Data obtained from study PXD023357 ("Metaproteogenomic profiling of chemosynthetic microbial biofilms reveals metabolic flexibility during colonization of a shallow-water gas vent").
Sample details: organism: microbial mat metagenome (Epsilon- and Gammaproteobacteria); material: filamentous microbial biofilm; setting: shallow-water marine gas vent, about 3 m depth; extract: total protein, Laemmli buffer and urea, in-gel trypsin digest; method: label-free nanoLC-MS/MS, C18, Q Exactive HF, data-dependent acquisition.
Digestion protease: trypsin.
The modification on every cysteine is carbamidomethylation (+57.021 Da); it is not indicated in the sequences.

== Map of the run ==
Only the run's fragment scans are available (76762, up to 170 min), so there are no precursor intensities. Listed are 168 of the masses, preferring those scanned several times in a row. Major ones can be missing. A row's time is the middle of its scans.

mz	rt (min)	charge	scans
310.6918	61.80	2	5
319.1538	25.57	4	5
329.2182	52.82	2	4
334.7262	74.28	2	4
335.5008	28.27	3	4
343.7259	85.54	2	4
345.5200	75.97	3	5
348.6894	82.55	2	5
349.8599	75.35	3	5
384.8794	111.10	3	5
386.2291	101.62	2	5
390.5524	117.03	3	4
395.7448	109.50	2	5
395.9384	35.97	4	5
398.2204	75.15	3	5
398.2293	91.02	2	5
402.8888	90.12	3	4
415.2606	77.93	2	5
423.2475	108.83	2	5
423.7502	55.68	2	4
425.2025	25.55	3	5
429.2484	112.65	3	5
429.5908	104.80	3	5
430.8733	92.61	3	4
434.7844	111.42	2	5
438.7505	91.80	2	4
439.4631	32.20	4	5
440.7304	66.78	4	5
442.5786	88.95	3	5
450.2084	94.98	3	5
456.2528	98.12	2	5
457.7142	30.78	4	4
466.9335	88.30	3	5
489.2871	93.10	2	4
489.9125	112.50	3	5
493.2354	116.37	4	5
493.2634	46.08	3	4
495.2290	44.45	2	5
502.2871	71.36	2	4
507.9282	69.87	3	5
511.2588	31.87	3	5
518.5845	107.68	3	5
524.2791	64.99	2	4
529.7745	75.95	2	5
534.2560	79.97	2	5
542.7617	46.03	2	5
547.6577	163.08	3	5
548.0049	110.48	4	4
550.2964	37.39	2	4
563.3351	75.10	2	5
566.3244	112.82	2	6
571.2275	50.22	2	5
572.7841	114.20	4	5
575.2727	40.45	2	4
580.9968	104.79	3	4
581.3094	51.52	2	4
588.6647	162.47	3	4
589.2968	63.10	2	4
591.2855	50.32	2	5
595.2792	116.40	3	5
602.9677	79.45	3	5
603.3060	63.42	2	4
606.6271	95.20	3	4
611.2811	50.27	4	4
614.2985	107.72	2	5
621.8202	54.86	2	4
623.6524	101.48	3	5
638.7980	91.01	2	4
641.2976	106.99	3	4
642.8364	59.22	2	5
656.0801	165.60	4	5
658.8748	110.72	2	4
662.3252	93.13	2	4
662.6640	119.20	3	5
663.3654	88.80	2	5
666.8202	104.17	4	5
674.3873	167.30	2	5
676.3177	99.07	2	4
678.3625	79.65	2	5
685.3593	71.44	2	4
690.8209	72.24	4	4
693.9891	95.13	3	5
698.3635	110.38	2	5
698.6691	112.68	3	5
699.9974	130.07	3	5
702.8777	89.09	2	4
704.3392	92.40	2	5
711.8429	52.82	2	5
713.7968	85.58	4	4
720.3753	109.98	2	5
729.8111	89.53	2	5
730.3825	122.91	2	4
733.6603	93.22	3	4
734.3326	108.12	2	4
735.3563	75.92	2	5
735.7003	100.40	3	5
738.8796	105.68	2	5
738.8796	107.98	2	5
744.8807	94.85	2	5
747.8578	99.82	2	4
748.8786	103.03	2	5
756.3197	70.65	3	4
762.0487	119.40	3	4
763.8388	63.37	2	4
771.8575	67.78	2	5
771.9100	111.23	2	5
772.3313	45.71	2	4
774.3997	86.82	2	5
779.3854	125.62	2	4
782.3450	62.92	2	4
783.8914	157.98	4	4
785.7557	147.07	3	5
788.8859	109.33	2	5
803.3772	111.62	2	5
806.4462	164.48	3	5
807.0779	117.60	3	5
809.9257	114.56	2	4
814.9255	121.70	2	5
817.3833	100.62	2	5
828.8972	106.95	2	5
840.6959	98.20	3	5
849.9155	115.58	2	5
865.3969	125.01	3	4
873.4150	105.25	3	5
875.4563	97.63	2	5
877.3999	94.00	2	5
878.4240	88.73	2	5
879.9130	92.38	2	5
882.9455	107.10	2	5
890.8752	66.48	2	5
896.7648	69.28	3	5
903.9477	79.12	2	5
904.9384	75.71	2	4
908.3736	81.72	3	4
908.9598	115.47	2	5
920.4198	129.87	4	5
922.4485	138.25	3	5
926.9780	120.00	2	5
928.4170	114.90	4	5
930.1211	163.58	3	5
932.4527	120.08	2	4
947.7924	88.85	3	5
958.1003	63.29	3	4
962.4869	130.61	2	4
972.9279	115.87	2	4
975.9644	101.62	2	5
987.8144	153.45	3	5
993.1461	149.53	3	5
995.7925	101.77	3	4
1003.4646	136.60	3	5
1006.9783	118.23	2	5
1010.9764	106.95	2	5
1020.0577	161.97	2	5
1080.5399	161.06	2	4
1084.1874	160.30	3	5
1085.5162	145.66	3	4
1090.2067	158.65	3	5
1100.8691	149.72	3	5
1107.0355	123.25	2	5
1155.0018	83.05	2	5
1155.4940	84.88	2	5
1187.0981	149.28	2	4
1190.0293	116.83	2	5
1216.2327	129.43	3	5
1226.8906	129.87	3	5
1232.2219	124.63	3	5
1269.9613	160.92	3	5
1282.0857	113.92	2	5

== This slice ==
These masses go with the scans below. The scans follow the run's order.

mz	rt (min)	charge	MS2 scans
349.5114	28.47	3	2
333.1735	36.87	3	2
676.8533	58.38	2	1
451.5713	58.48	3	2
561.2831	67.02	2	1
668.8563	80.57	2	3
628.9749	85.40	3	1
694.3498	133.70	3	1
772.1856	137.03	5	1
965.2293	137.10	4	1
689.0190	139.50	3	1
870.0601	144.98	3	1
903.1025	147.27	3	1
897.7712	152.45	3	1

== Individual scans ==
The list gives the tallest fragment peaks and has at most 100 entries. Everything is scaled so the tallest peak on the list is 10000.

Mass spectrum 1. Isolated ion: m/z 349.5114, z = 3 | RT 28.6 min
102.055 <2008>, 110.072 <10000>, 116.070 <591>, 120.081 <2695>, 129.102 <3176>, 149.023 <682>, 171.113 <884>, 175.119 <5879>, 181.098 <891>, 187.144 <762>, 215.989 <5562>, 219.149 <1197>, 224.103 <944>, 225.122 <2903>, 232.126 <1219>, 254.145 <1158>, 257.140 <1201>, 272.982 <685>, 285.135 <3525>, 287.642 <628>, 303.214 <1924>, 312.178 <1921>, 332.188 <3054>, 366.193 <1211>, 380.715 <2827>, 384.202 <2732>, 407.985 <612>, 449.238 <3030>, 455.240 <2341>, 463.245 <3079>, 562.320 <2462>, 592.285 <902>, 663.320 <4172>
Annotated peaks:
  175.12 y1
  303.21 y2
  463.25 y3
  232.13 y3²⁺
  592.29 y4
  663.32 y5
  285.14 b2
  384.20 b3
  455.24 b4
  287.64 y4-H2O²⁺
  366.19 b3-H2O
  257.14 a2
  171.11 int(VA)
  102.06 imm E
  110.07 imm H
  120.08 imm F
Interpretation: HFVAECKR
How sure: 0.99

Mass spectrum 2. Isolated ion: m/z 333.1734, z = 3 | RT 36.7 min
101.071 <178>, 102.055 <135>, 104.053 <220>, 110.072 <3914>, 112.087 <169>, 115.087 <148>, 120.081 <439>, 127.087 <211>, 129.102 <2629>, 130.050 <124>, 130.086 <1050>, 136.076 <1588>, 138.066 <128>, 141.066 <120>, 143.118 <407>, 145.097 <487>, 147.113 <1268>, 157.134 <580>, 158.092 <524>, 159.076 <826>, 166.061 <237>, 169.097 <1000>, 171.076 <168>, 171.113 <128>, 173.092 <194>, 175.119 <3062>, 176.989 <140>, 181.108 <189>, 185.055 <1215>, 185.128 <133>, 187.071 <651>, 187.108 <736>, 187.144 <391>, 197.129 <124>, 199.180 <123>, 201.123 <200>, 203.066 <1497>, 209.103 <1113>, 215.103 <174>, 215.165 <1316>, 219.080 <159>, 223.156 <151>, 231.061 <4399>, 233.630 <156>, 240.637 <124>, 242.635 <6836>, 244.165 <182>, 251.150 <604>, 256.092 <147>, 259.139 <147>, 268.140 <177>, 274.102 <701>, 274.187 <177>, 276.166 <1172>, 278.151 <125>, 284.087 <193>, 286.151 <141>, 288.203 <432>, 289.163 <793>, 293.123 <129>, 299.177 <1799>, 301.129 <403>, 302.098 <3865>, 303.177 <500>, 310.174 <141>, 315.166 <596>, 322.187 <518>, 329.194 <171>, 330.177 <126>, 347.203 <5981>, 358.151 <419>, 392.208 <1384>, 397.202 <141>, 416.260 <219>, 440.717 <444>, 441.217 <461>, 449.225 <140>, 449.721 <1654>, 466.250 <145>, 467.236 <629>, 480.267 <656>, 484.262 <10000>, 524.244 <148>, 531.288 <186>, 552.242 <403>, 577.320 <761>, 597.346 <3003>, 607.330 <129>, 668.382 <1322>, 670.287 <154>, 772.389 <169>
Annotated peaks:
  175.12 y1
  276.17 y2
  347.20 y3
  484.26 y4
  242.64 y4²⁺
  597.35 y5
  299.18 y5²⁺
  668.38 y6
  392.21 y7²⁺
  449.72 y8²⁺
  215.10 b2
  158.09 y1-NH3
  259.14 y2-NH3
  329.19 y3-H2O
  330.18 y3-NH3
  466.25 y4-H2O
  467.24 y4-NH3
  233.63 y4-H2O²⁺
  440.72 y8-H2O²⁺
  187.11 a2
  145.10 int(AT-CO)
  157.13 int(AL-CO)
  159.08 int(DA-CO)
  173.09 int(AT)
  181.11 int(HA-CO)
  185.13 int(AL)
  187.07 int(DA)
  203.07 int(DD-CO)
  209.10 int(HA)
  223.16 int(LH-CO)
  231.06 int(DD)
  251.15 int(LH)
  302.10 int(DDA)
  322.19 int(ALH)
  110.07 imm H
  112.09 imm R-NH3
  441.22 y8-H2O²⁺+i
Interpretation: VDDALHATR
How sure: 0.99

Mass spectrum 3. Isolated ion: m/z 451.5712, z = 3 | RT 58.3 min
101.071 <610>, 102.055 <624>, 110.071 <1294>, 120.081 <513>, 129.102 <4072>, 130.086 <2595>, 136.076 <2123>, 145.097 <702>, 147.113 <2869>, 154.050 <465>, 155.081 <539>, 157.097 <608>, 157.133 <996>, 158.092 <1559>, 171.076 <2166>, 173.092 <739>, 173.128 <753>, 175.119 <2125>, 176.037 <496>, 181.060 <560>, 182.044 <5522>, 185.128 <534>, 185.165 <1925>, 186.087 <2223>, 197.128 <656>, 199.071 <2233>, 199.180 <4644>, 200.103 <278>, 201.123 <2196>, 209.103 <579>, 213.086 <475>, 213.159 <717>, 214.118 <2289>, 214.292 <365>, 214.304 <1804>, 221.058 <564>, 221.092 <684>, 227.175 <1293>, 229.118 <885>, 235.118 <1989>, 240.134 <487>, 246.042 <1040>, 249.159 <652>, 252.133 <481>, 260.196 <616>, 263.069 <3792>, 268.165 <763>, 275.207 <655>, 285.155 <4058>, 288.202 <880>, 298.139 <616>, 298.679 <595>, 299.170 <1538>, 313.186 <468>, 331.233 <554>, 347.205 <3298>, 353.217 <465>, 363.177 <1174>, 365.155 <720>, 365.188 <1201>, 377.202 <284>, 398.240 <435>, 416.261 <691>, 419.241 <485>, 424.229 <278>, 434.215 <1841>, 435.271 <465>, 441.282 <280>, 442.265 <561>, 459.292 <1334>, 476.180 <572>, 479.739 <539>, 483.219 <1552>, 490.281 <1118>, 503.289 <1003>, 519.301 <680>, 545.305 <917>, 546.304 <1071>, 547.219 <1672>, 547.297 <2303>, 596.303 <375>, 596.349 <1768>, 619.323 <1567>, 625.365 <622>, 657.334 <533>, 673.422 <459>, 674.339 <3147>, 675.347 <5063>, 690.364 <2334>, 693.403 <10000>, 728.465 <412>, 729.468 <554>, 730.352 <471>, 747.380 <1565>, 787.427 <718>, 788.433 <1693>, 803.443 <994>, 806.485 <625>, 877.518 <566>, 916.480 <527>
Annotated peaks:
  147.11 y1
  260.20 y2
  331.23 y3
  459.29 y4
  596.35 y5
  298.68 y5²⁺
  693.40 y6
  347.21 y6²⁺
  806.49 y7
  877.52 y8
  263.07 b2
  476.18 b4
  547.22 b5
  129.10 y1-H2O
  130.09 y1-NH3
  441.28 y4-H2O
  442.27 y4-NH3
  199.07 b2-CH4SO
  298.14 b3-CH4SO
  483.22 b5-CH4SO
  596.30 b6-CH4SO
  285.16 int(VNA)
  299.17 int(NAI)
  313.19 int(QAI)
  363.18 int(PHQ)
  398.24 int(VNAI)
  419.24 int(AIPH)
  434.22 int(PHQA)
  547.30 int(PHQAI)
  101.07 imm Q
  110.07 imm H
Interpretation: DM[Oxidation]VNAIPHQAIK
How sure: 0.99

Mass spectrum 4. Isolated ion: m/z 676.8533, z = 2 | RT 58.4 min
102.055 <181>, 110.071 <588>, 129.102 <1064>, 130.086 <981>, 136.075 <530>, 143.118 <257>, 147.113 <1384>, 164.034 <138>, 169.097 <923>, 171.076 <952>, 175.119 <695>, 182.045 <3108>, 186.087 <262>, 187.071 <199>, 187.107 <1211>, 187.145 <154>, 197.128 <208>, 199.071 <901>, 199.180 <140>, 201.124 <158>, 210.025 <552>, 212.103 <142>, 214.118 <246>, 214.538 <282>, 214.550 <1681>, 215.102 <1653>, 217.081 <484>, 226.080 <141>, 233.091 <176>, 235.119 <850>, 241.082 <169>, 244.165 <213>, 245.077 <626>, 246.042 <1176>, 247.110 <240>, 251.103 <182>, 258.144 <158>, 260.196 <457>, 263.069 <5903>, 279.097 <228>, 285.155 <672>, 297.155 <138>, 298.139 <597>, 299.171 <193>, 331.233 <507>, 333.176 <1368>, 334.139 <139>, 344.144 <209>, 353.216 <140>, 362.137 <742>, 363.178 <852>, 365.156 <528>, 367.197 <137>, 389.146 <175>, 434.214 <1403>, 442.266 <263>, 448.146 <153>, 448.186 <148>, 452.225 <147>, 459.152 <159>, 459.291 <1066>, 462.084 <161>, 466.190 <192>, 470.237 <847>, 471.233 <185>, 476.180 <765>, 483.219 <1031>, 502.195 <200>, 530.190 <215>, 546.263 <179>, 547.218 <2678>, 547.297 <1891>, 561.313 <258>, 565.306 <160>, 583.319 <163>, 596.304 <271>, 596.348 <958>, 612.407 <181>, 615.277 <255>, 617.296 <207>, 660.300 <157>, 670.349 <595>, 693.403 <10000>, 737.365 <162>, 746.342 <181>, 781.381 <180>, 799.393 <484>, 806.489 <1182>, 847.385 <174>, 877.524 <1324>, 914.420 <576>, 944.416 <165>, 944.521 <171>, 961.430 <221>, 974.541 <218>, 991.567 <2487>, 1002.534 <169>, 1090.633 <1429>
Same neutral mass as scan 3, at another charge and at about the same time. Shared peaks include that scan's y1, y2, y3, y4, y5, y6, y7 and y8.
Annotated peaks:
  147.11 y1
  260.20 y2
  331.23 y3
  459.29 y4
  596.35 y5
  693.40 y6
  806.49 y7
  877.52 y8
  991.57 y9
  1090.63 y10
  263.07 b2
  362.14 b3
  476.18 b4
  547.22 b5
  660.30 b6
  129.10 y1-H2O
  130.09 y1-NH3
  442.27 y4-NH3
  974.54 y9-NH3
  199.07 b2-CH4SO
  298.14 b3-CH4SO
  459.15 b4-NH3
  483.22 b5-CH4SO
  530.19 b5-NH3
  596.30 b6-CH4SO
  334.14 a3
  448.19 a4
  186.09 int(NA)
  214.12 int(VN)
  235.12 int(PH)
  247.11 int(M[Oxidation]V)
  285.16 int(VNA)
  299.17 int(NAI)
  363.18 int(PHQ)
  434.21 int(PHQA)
  547.30 int(PHQAI)
  110.07 imm H
Interpretation: DM[Oxidation]VNAIPHQAIK
How sure: 0.99

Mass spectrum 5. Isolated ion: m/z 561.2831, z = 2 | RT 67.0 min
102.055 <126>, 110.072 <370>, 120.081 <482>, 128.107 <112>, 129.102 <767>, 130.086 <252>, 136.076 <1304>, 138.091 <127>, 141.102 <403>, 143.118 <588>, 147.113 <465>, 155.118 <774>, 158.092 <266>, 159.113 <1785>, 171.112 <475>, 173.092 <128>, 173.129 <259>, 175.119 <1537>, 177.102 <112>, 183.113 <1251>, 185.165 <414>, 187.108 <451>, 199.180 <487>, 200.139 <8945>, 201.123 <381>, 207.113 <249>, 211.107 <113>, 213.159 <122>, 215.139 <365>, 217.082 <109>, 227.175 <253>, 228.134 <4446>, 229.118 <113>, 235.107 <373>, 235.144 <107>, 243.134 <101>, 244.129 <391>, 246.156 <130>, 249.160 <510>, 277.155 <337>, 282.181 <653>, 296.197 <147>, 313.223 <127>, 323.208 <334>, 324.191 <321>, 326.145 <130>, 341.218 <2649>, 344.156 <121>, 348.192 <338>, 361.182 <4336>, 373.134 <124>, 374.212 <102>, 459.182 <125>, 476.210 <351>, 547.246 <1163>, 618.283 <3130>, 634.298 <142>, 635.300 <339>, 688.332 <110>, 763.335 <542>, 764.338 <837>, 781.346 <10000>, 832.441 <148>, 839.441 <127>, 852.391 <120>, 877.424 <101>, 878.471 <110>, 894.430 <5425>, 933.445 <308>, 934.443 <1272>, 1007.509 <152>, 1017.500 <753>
Annotated peaks:
  175.12 y1
  361.18 y3
  476.21 y4
  547.25 y5
  618.28 y6
  781.35 y7
  894.43 y8
  1007.51 y9
  228.13 b2
  341.22 b3
  158.09 y1-NH3
  344.16 y3-NH3
  459.18 y4-NH3
  763.34 y7-H2O
  211.11 b2-NH3
  323.21 b3-H2O
  324.19 b3-NH3
  200.14 a2
  313.22 a3
  199.18 int(LI-CO)
  207.11 int(YA-CO)
  227.18 int(LI)
  235.11 int(YA)
  249.16 int(IY-CO)
  277.16 int(IY)
  348.19 int(IYA)
  373.13 int(ADGE)
  102.06 imm E
  136.08 imm Y
Interpretation: NLIYAADGER
How sure: 0.99

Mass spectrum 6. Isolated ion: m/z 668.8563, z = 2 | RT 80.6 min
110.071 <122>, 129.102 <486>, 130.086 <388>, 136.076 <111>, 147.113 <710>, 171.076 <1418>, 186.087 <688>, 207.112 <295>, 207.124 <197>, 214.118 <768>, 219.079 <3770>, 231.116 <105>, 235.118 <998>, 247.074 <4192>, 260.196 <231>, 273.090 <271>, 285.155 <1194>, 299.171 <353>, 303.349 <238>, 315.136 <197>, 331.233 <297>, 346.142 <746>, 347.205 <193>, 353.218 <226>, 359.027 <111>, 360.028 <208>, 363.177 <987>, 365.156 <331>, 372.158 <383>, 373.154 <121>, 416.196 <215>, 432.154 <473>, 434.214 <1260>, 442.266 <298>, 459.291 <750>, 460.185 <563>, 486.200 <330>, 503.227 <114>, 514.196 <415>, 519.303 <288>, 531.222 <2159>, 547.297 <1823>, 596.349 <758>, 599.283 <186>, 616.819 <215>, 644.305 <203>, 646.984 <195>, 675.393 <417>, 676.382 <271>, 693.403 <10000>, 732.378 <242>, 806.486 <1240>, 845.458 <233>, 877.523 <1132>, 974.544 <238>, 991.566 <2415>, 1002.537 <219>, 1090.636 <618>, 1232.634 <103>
Compared with scan 3, the neutral mass is about 15.99 Da lighter. The peaks in common include that scan's y2, y3, y4, y5, y6, y6²⁺, y7 and y8. Moved by the same mass: scan 3's b2 to 247.07, b4 to 460.19, b5 to 531.22.
Annotated peaks:
  147.11 y1
  260.20 y2
  331.23 y3
  459.29 y4
  596.35 y5
  693.40 y6
  347.21 y6²⁺
  806.49 y7
  877.52 y8
  991.57 y9
  1090.64 y10
  247.07 b2
  346.14 b3
  460.19 b4
  531.22 b5
  644.31 b6
  129.10 y1-H2O
  130.09 y1-NH3
  442.27 y4-NH3
  676.38 y6-NH3
  974.54 y9-NH3
  514.20 b5-NH3
  219.08 a2
  503.23 a5
  186.09 int(NA)
  207.12 int(PH-CO)
  214.12 int(VN)
  231.12 int(MV)
  235.12 int(PH)
  285.16 int(VNA)
  299.17 int(NAI)
  363.18 int(PHQ)
  416.20 int(MVNA)
  434.21 int(PHQA)
  547.30 int(PHQAI)
  110.07 imm H
Interpretation: DMVNAIPHQAIK
How sure: 0.99

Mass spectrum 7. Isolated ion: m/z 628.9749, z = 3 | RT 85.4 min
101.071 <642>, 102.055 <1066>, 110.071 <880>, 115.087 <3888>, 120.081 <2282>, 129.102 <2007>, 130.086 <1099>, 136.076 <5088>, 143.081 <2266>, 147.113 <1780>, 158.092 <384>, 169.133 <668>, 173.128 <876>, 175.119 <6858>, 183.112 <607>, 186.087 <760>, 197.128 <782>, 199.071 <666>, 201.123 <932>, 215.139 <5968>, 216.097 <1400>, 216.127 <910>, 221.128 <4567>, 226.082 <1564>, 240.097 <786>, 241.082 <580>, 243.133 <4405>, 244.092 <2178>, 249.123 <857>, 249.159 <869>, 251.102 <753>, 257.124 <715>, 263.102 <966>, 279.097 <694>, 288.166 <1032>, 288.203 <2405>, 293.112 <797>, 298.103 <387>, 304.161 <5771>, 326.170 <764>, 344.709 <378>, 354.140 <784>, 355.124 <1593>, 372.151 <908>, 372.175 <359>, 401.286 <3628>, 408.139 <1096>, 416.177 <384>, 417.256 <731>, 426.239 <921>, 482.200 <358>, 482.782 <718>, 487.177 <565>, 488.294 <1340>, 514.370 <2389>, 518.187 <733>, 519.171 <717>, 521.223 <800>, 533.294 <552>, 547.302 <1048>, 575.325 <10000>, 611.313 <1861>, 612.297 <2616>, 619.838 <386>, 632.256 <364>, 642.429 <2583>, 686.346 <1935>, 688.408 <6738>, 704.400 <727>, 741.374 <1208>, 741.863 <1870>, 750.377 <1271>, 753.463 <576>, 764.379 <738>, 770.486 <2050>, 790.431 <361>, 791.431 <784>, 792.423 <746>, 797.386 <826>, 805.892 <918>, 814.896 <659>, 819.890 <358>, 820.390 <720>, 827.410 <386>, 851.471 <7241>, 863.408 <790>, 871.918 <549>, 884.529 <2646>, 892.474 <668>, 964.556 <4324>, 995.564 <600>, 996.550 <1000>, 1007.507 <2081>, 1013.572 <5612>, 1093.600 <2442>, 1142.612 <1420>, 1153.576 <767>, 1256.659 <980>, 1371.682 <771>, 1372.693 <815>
Annotated peaks:
  175.12 y1
  417.26 y3
  488.29 y4
  575.33 y5
  288.17 y5²⁺
  688.41 y6
  344.71 y6²⁺
  851.47 y7
  426.24 y7²⁺
  964.56 y8
  482.78 y8²⁺
  1093.60 y9
  547.30 y9²⁺
  1256.66 y10
  1371.68 y11
  686.35 y11²⁺
  750.38 y12²⁺
  814.90 y13²⁺
  871.92 y14²⁺
  143.08 b2
  257.12 b3
  158.09 y1-NH3
  741.37 y12-H2O²⁺
  741.86 y12-NH3²⁺
  805.89 y13-H2O²⁺
  863.41 y14-NH3²⁺
  240.10 b3-NH3
  115.09 a2
  173.13 int(IS-CO)
  183.11 int(IS-H2O)
  186.09 int(AN)
  201.12 int(IS)
  215.14 int(EL-CO)
  216.10 int(NE-CO)
  226.08 int(NE-H2O)
  243.13 int(EL)
  244.09 int(NE)
  251.10 int(DY-CO)
  279.10 int(DY)
  293.11 int(YE)
  354.14 int(NEQ-H2O)
  372.15 int(NEQ)
  408.14 int(DYE)
  487.18 int(NEQD)
  521.22 int(DYEL)
  101.07 imm Q
  102.06 imm E
  136.08 imm Y
  1372.69 y11+i
Interpretation: AANEQDYELYISANKR
How sure: 0.99

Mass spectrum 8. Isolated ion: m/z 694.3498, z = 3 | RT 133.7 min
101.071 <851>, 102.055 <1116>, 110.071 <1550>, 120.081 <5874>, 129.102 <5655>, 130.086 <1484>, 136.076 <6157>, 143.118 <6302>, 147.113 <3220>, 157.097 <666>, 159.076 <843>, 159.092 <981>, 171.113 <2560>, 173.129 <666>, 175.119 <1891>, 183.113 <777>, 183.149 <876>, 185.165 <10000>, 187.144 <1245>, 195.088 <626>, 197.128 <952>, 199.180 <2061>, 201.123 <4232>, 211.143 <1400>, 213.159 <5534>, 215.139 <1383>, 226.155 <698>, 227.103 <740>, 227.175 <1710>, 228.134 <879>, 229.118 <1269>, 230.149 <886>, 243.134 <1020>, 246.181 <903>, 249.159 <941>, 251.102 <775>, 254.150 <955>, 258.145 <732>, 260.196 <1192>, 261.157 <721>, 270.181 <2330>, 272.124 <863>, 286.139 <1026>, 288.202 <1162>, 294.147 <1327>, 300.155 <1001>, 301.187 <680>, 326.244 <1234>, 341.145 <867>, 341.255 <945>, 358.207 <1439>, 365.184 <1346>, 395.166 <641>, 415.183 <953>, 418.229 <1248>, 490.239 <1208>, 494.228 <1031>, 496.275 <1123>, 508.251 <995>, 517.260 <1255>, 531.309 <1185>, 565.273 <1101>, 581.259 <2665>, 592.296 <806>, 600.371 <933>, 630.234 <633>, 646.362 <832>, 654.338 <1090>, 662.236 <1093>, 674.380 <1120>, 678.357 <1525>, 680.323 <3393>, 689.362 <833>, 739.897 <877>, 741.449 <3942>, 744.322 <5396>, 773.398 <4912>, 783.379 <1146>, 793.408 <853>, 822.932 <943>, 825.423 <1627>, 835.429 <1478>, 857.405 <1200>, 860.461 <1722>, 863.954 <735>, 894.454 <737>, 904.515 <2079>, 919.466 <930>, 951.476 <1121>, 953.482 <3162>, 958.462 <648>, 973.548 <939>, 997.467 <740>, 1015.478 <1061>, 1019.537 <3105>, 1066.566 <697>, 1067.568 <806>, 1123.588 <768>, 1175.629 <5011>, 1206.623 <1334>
Annotated peaks:
  147.11 y1
  294.15 y2
  365.18 y3
  494.23 y4
  581.26 y5
  744.32 y6
  857.41 y7
  958.46 y8
  1015.48 y9
  171.11 b2
  300.16 b3
  565.27 b6
  678.36 b7
  825.42 b8
  953.48 b9
  1066.57 b10
  1123.59 b11
  894.45 b17²⁺
  129.10 y1-H2O
  130.09 y1-NH3
  230.15 y2-CH4SO
  301.19 y3-CH4SO
  517.26 y5-CH4SO
  680.32 y6-CH4SO
  793.41 y7-CH4SO
  951.48 y9-CH4SO
  997.47 y9-H2O
  1206.62 b12-H2O
  143.12 a2
  395.17 int(EAGH)
  101.07 imm Q
  102.06 imm E
  110.07 imm H
  120.08 imm F
  136.08 imm Y
  1067.57 b10+i
Interpretation: GIEAGHIFQLGTIYSEAM[Oxidation]K
How sure: 0.99

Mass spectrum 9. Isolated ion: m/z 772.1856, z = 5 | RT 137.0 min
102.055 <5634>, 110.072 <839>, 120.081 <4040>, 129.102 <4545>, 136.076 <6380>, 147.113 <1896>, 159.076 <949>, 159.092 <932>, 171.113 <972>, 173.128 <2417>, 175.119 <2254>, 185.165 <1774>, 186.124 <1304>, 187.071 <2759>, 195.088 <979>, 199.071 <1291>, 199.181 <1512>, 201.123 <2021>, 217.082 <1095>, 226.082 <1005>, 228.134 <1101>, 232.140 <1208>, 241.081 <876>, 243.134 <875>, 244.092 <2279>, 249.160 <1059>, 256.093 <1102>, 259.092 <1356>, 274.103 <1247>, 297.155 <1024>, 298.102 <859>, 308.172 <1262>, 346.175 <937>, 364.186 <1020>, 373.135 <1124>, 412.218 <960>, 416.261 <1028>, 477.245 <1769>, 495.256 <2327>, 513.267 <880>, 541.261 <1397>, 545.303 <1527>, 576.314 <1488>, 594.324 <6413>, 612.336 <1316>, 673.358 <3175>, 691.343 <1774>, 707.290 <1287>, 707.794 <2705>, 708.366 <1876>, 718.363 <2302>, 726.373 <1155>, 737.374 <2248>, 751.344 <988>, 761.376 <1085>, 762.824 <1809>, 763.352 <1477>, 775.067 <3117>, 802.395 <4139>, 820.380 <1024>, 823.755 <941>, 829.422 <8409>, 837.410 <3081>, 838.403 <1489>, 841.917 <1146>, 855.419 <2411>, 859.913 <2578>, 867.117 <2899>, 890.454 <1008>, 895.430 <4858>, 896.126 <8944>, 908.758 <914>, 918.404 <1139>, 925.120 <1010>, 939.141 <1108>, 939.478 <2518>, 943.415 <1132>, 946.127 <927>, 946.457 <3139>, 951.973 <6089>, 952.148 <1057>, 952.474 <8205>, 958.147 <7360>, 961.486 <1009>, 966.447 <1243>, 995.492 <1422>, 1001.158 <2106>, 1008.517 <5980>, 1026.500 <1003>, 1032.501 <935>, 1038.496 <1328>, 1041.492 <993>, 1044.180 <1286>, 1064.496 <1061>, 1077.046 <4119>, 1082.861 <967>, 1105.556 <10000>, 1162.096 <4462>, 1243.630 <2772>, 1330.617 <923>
Annotated peaks:
  175.12 y1
  416.26 y3
  545.30 y4
  761.38 y6
  961.49 y8
  673.36 y11²⁺
  802.40 y13²⁺
  859.91 y14²⁺
  895.43 y15²⁺
  951.97 y16²⁺
  1008.52 y17²⁺
  1077.05 y18²⁺
  718.36 y18³⁺
  1105.56 y19²⁺
  737.37 y19³⁺
  1162.10 y20²⁺
  775.07 y20³⁺
  1243.63 y21²⁺
  829.42 y21³⁺
  867.12 y22³⁺
  896.13 y23³⁺
  939.14 y24³⁺
  958.15 y25³⁺
  1001.16 y26³⁺
  1044.18 y27³⁺
  187.07 b2
  412.22 b4
  513.27 b5
  612.34 b6
  726.37 b7
  855.42 b8
  1041.49 b10
  1032.50 b28³⁺
  297.16 b3-H2O
  495.26 b5-H2O
  594.32 b6-H2O
  708.37 b7-H2O
  837.41 b8-H2O
  966.45 b9-H2O
  102.06 a1
  159.08 a2
  171.11 int(LG)
  173.13 int(TV-CO)
  186.12 int(GK)
  195.09 int(GH)
  199.07 int(ES-H2O)
  201.12 int(TV)
  217.08 int(ES)
  226.08 int(NE-H2O)
  241.08 int(EE-H2O)
  243.13 int(EL)
  244.09 int(NE)
  256.09 int(GES-H2O)
  259.09 int(EE)
  274.10 int(GES)
  308.17 int(LGH)
  346.18 int(SLY-H2O)
  364.19 int(SLY)
  373.14 int(NEE)
  541.26 int(PTVNE)
  110.07 imm H
  136.08 imm Y
  939.48 y24³⁺+i
  952.47 y16²⁺+i
Interpretation: EGKPTVNEEGESLYLGHLLADEELRN[Deamidated]SLSEEQIR with an M+1 precursor
How sure: 0.90

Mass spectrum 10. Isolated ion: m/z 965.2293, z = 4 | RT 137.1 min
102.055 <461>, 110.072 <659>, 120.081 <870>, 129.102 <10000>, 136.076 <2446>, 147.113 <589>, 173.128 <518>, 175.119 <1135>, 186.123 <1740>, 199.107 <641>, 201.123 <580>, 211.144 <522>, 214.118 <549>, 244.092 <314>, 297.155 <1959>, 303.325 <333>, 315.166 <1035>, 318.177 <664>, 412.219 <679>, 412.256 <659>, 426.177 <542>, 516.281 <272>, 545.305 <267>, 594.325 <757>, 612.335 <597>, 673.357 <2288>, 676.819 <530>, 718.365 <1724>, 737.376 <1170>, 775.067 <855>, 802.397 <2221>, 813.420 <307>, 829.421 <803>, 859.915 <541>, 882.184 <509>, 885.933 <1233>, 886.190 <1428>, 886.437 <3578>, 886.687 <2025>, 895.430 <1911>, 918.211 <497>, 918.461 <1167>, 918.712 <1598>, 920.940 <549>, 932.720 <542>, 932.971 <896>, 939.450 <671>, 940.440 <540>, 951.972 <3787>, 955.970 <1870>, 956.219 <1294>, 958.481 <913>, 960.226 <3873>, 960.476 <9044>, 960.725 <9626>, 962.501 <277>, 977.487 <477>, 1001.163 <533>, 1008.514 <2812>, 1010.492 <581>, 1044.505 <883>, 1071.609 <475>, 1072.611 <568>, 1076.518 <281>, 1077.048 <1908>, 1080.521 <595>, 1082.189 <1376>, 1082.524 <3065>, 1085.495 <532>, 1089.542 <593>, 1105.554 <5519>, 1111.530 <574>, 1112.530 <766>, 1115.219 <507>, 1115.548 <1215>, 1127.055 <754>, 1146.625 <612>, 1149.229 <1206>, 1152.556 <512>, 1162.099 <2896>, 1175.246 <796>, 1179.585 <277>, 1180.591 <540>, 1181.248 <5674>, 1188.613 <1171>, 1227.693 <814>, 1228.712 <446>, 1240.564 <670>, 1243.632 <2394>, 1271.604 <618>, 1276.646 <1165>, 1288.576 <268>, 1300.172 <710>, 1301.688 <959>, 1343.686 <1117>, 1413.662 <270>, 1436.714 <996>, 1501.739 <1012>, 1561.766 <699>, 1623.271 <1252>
Annotated peaks:
  175.12 y1
  545.31 y4
  1076.52 y9
  673.36 y11²⁺
  802.40 y13²⁺
  859.92 y14²⁺
  895.43 y15²⁺
  951.97 y16²⁺
  1008.51 y17²⁺
  1077.05 y18²⁺
  718.37 y18³⁺
  1105.55 y19²⁺
  737.38 y19³⁺
  1162.10 y20²⁺
  775.07 y20³⁺
  1243.63 y21²⁺
  829.42 y21³⁺
  1300.17 y22²⁺
  1343.69 y23²⁺
  1436.71 y25²⁺
  1001.16 y26³⁺
  1082.19 y28³⁺
  1115.22 y29³⁺
  1181.25 y31³⁺
  886.19 y31⁴⁺
  918.21 y32⁴⁺
  315.17 b3
  412.22 b4
  612.34 b6
  920.94 b17²⁺
  977.49 b18²⁺
  1127.06 b21²⁺
  297.16 b3-H2O
  594.33 b6-H2O
  676.82 b13-H2O²⁺
  102.06 a1
  960.23 precursor-H2O⁴⁺
  960.48 precursor-NH3⁴⁺
  173.13 int(TV-CO)
  186.12 int(GK)
  199.11 int(PT)
  201.12 int(TV)
  214.12 int(VN)
  244.09 int(NE)
  110.07 imm H
  136.08 imm Y
  886.44 y31⁴⁺+i
  886.69 y31⁴⁺+2i
  918.46 y32⁴⁺+i
  918.71 y32⁴⁺+2i
  960.73 precursor-NH3⁴⁺+i
  1082.52 y28³⁺+i
  1115.55 y29³⁺+i
Interpretation: EGKPTVNEEGESLYLGHLLADEELRN[Deamidated]SLSEEQIR with an M+2 precursor
How sure: 0.70
Could also be: anything else (0.30)

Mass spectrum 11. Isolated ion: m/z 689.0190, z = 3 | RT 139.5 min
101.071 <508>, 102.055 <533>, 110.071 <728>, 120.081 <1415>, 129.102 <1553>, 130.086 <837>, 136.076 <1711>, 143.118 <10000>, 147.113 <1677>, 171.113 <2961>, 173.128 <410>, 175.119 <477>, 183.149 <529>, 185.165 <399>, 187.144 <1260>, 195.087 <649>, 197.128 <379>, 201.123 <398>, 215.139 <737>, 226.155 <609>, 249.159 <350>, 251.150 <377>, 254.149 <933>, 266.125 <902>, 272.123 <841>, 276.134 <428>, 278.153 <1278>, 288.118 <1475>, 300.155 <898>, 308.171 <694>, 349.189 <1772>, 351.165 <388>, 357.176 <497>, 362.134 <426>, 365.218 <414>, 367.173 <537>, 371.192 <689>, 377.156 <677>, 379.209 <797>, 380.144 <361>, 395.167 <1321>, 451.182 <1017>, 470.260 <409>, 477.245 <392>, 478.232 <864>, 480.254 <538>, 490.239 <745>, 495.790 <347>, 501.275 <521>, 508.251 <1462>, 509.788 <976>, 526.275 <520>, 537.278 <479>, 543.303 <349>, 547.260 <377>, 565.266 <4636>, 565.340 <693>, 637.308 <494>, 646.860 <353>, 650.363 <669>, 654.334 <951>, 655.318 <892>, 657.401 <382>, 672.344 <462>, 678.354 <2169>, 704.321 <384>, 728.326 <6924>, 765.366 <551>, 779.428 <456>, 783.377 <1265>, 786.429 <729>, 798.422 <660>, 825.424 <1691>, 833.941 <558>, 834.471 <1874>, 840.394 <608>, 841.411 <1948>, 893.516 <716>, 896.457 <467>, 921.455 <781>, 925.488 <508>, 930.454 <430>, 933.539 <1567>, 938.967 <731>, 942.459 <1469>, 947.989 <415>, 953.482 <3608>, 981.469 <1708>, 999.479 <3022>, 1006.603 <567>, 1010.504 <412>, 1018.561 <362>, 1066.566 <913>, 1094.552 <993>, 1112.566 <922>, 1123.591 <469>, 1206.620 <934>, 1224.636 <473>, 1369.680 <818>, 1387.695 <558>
Against scan 8, this peptide measures about 15.99 Da lighter. Shared peaks include scan 8's b3, b6, b7, b8, b9, b10, b11 and y1. Moved by the same mass: scan 8's y2 to 278.15, y3 to 349.19, y4 to 478.23, y6 to 728.33, y7 to 841.41.
Annotated peaks:
  147.11 y1
  278.15 y2
  349.19 y3
  478.23 y4
  728.33 y6
  841.41 y7
  942.46 y8
  999.48 y9
  1112.57 y10
  1387.70 y12
  171.11 b2
  300.16 b3
  371.19 b4
  565.27 b6
  678.35 b7
  825.42 b8
  953.48 b9
  477.25 b9²⁺
  1066.57 b10
  1123.59 b11
  1224.64 b12
  129.10 y1-H2O
  130.09 y1-NH3
  981.47 y9-H2O
  1094.55 y10-H2O
  1369.68 y12-H2O
  938.97 y17-H2O²⁺
  547.26 b6-H2O
  1206.62 b12-H2O
  143.12 a2
  537.28 a6
  650.36 a7
  925.49 a9
  187.14 int(TI-CO)
  195.09 int(GH)
  197.13 int(TI-H2O)
  215.14 int(TI)
  251.15 int(HI)
  266.13 int(AGH)
  276.13 int(FQ)
  288.12 int(SEA)
  308.17 int(GHI)
  362.13 int(YSE-H2O)
  379.21 int(AGHI)
  380.14 int(YSE)
  395.17 int(EAGH)
  451.18 int(YSEA)
  526.28 int(HIFQ)
  101.07 imm Q
  102.06 imm E
  110.07 imm H
  120.08 imm F
  136.08 imm Y
Interpretation: GIEAGHIFQLGTIYSEAMK
How sure: 0.98

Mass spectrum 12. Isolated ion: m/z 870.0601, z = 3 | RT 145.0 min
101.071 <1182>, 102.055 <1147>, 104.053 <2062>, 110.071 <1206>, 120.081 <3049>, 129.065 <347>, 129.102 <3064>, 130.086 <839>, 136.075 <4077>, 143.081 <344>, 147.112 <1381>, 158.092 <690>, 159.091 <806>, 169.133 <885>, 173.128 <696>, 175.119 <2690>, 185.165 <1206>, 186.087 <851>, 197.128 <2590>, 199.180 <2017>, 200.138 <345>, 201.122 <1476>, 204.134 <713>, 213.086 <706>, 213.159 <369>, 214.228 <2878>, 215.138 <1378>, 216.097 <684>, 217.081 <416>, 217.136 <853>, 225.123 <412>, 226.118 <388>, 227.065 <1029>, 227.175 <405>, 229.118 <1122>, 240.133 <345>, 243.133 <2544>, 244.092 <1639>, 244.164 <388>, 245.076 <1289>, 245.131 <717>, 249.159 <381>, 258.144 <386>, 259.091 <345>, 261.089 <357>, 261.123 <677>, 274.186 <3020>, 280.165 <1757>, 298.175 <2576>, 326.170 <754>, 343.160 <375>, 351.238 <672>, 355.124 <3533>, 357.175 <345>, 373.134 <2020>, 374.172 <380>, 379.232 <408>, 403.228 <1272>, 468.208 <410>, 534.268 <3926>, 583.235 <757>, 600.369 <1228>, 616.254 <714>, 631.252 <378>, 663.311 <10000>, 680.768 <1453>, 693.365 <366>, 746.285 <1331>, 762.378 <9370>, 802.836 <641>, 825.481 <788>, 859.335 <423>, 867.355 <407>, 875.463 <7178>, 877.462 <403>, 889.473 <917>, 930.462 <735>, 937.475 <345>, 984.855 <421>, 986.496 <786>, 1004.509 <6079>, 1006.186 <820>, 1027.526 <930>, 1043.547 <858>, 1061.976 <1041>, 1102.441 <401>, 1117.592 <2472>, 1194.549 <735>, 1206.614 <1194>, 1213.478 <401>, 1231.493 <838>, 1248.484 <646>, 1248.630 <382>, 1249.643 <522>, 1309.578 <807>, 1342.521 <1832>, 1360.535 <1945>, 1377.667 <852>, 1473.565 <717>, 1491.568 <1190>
Annotated peaks:
  175.12 y1
  274.19 y2
  403.23 y3
  534.27 y4
  663.31 y5
  762.38 y6
  875.46 y7
  1004.51 y8
  1117.59 y9
  1248.63 y10
  1377.67 y11
  1061.98 y17²⁺
  245.08 b2
  373.13 b3
  859.34 b7
  1102.44 b9
  1231.49 b10
  616.25 b10²⁺
  1360.54 b11
  680.77 b11²⁺
  1491.57 b12
  746.29 b12²⁺
  802.84 b13²⁺
  867.36 b14²⁺
  158.09 y1-NH3
  986.50 y8-H2O
  227.07 b2-H2O
  355.12 b3-H2O
  468.21 b4-H2O
  583.24 b5-H2O
  1213.48 b10-H2O
  1342.52 b11-H2O
  1473.57 b12-H2O
  102.06 a1
  217.08 a2
  185.17 int(LV-CO)
  201.12 int(LD-CO)
  213.16 int(LV)
  215.14 int(LE-CO)
  216.10 int(DQ-CO)
  217.14 int(ML-CO)
  225.12 int(LE-H2O)
  229.12 int(LD)
  240.13 int(KE-H2O)
  243.13 int(LE)
  244.09 int(DQ)
  245.13 int(ML)
  258.14 int(KE)
  259.09 int(EE)
  261.09 int(EM)
  357.18 int(DQL)
  374.17 int(EML)
  101.07 imm Q
  104.05 imm M
  1249.64 y10+i
Interpretation: EDQLDEEDKEEMLELVEMEVR
How sure: 0.99

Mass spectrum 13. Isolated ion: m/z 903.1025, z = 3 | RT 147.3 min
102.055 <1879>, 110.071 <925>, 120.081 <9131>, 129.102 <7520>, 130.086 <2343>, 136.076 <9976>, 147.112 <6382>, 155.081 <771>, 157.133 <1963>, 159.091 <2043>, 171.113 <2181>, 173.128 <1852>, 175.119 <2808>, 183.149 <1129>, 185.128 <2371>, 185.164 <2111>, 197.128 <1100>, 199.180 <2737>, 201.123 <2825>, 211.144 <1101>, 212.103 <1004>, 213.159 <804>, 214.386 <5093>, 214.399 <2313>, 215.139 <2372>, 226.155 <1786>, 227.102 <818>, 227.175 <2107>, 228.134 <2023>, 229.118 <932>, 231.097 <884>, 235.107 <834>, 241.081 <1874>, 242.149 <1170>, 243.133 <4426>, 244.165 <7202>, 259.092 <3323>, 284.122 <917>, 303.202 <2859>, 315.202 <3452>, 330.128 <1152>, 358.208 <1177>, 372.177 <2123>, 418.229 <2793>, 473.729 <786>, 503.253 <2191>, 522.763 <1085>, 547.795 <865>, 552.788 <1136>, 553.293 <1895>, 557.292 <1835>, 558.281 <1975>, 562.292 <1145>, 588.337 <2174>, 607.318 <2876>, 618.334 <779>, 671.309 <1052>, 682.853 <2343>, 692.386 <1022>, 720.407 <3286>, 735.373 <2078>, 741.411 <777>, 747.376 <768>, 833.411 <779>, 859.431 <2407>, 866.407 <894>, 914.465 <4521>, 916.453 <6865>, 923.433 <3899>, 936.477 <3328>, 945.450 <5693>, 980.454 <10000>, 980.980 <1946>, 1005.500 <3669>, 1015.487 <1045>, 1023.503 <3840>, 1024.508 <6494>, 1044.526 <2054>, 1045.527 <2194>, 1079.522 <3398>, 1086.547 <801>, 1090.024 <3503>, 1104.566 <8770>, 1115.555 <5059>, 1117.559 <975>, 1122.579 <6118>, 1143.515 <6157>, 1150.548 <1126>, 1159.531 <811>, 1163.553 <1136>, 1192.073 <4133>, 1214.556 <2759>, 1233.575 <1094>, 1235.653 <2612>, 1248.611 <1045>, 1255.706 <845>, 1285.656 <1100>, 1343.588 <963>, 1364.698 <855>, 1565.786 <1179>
Annotated peaks:
  147.11 y1
  303.20 y3
  418.23 y4
  588.34 y6
  735.37 y7
  866.41 y8
  923.43 y9
  980.45 y10
  1143.52 y11
  1214.56 y12
  1343.59 y13
  607.32 b5
  720.41 b6
  936.48 b8
  1023.50 b9
  1122.58 b10
  1235.65 b11
  618.33 b11²⁺
  1364.70 b12
  682.85 b12²⁺
  747.38 b13²⁺
  129.10 y1-H2O
  130.09 y1-NH3
  859.43 y9-CH4SO
  916.45 y10-CH4SO
  1079.52 y11-CH4SO
  1150.55 y12-CH4SO
  1005.50 b9-H2O
  503.25 b9-H2O²⁺
  1104.57 b10-H2O
  552.79 b10-H2O²⁺
  102.06 a1
  330.13 int(EEA)
  372.18 int(IEE)
  110.07 imm H
  136.08 imm Y
Interpretation: ENIHLITDSVIEEAYGGMM[Oxidation]GLDGVK
How sure: 0.95

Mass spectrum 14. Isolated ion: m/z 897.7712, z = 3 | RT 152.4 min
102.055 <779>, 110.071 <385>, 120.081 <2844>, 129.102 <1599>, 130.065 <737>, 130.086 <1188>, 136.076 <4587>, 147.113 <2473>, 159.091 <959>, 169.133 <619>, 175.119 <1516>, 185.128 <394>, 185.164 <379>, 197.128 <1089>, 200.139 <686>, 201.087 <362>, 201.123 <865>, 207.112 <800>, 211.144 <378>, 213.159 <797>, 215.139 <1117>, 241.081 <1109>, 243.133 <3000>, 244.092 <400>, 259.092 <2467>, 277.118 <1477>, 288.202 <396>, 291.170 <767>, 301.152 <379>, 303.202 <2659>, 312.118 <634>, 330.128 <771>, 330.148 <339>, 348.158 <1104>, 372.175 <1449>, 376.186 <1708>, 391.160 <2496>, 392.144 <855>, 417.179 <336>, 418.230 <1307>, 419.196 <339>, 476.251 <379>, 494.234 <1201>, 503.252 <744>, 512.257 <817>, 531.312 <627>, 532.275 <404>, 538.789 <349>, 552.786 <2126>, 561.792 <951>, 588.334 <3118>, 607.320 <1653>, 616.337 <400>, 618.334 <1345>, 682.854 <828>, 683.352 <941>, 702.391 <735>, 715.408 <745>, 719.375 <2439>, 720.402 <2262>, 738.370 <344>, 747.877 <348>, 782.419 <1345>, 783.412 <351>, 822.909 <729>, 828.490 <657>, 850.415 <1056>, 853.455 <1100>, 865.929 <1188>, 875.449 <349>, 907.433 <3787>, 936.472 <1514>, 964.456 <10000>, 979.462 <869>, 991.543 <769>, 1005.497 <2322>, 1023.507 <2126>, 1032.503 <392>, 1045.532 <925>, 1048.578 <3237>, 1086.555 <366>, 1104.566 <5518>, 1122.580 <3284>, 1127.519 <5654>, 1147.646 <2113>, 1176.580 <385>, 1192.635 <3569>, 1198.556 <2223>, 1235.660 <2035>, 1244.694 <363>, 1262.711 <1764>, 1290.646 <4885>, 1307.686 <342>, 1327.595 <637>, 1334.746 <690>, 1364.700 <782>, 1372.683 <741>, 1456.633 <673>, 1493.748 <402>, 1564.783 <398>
Against scan 13, the neutral mass is about 15.99 Da lighter. Shared peaks include that scan's b11, b11²⁺, b12, b12²⁺, y1, y3, y4 and y6. Moved by the same mass: that scan's y7 to 719.38, y8 to 850.42, y9 to 907.43, y10 to 964.46, y11 to 1127.52.
Annotated peaks:
  147.11 y1
  303.20 y3
  418.23 y4
  531.31 y5
  588.33 y6
  719.38 y7
  850.42 y8
  907.43 y9
  964.46 y10
  1127.52 y11
  1198.56 y12
  1327.60 y13
  1456.63 y14
  244.09 b2
  494.23 b4
  607.32 b5
  720.40 b6
  936.47 b8
  1023.51 b9
  512.26 b9²⁺
  1122.58 b10
  561.79 b10²⁺
  1235.66 b11
  618.33 b11²⁺
  1364.70 b12
  682.85 b12²⁺
  1493.75 b13
  1564.78 b14
  129.10 y1-H2O
  130.09 y1-NH3
  702.39 b6-H2O
  1005.50 b9-H2O
  503.25 b9-H2O²⁺
  1104.57 b10-H2O
  552.79 b10-H2O²⁺
  738.37 b13-H2O²⁺
  102.06 a1
  185.16 int(VI-CO)
  197.13 int(IT-H2O)
  201.09 int(EA)
  213.16 int(VI)
  215.14 int(IT)
  241.08 int(EE-H2O)
  243.13 int(IE)
  259.09 int(EE)
  312.12 int(EEA-H2O)
  330.13 int(EEA)
  372.18 int(IEE)
  417.18 int(MGLD)
  110.07 imm H
  136.08 imm Y
  683.35 b12²⁺+i
Interpretation: ENIHLITDSVIEEAYGGMMGLDGVK
How sure: 0.99

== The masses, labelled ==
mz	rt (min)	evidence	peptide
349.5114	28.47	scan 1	HFVAECKR
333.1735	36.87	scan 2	VDDALHATR
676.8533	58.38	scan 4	DM[Oxidation]VNAIPHQAIK
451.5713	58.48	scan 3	DM[Oxidation]VNAIPHQAIK
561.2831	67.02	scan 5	NLIYAADGER
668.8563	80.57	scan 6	DMVNAIPHQAIK
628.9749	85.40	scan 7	AANEQDYELYISANKR
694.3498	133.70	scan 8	GIEAGHIFQLGTIYSEAM[Oxidation]K
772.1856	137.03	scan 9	EGKPTVNEEGESLYLGHLLADEELRN[Deamidated]SLSEEQIR with an M+1 precursor
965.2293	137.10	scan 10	EGKPTVNEEGESLYLGHLLADEELRN[Deamidated]SLSEEQIR with an M+2 precursor (uncertain)
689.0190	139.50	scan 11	GIEAGHIFQLGTIYSEAMK
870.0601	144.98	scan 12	EDQLDEEDKEEMLELVEMEVR
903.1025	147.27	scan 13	ENIHLITDSVIEEAYGGMM[Oxidation]GLDGVK
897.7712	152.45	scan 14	ENIHLITDSVIEEAYGGMMGLDGVK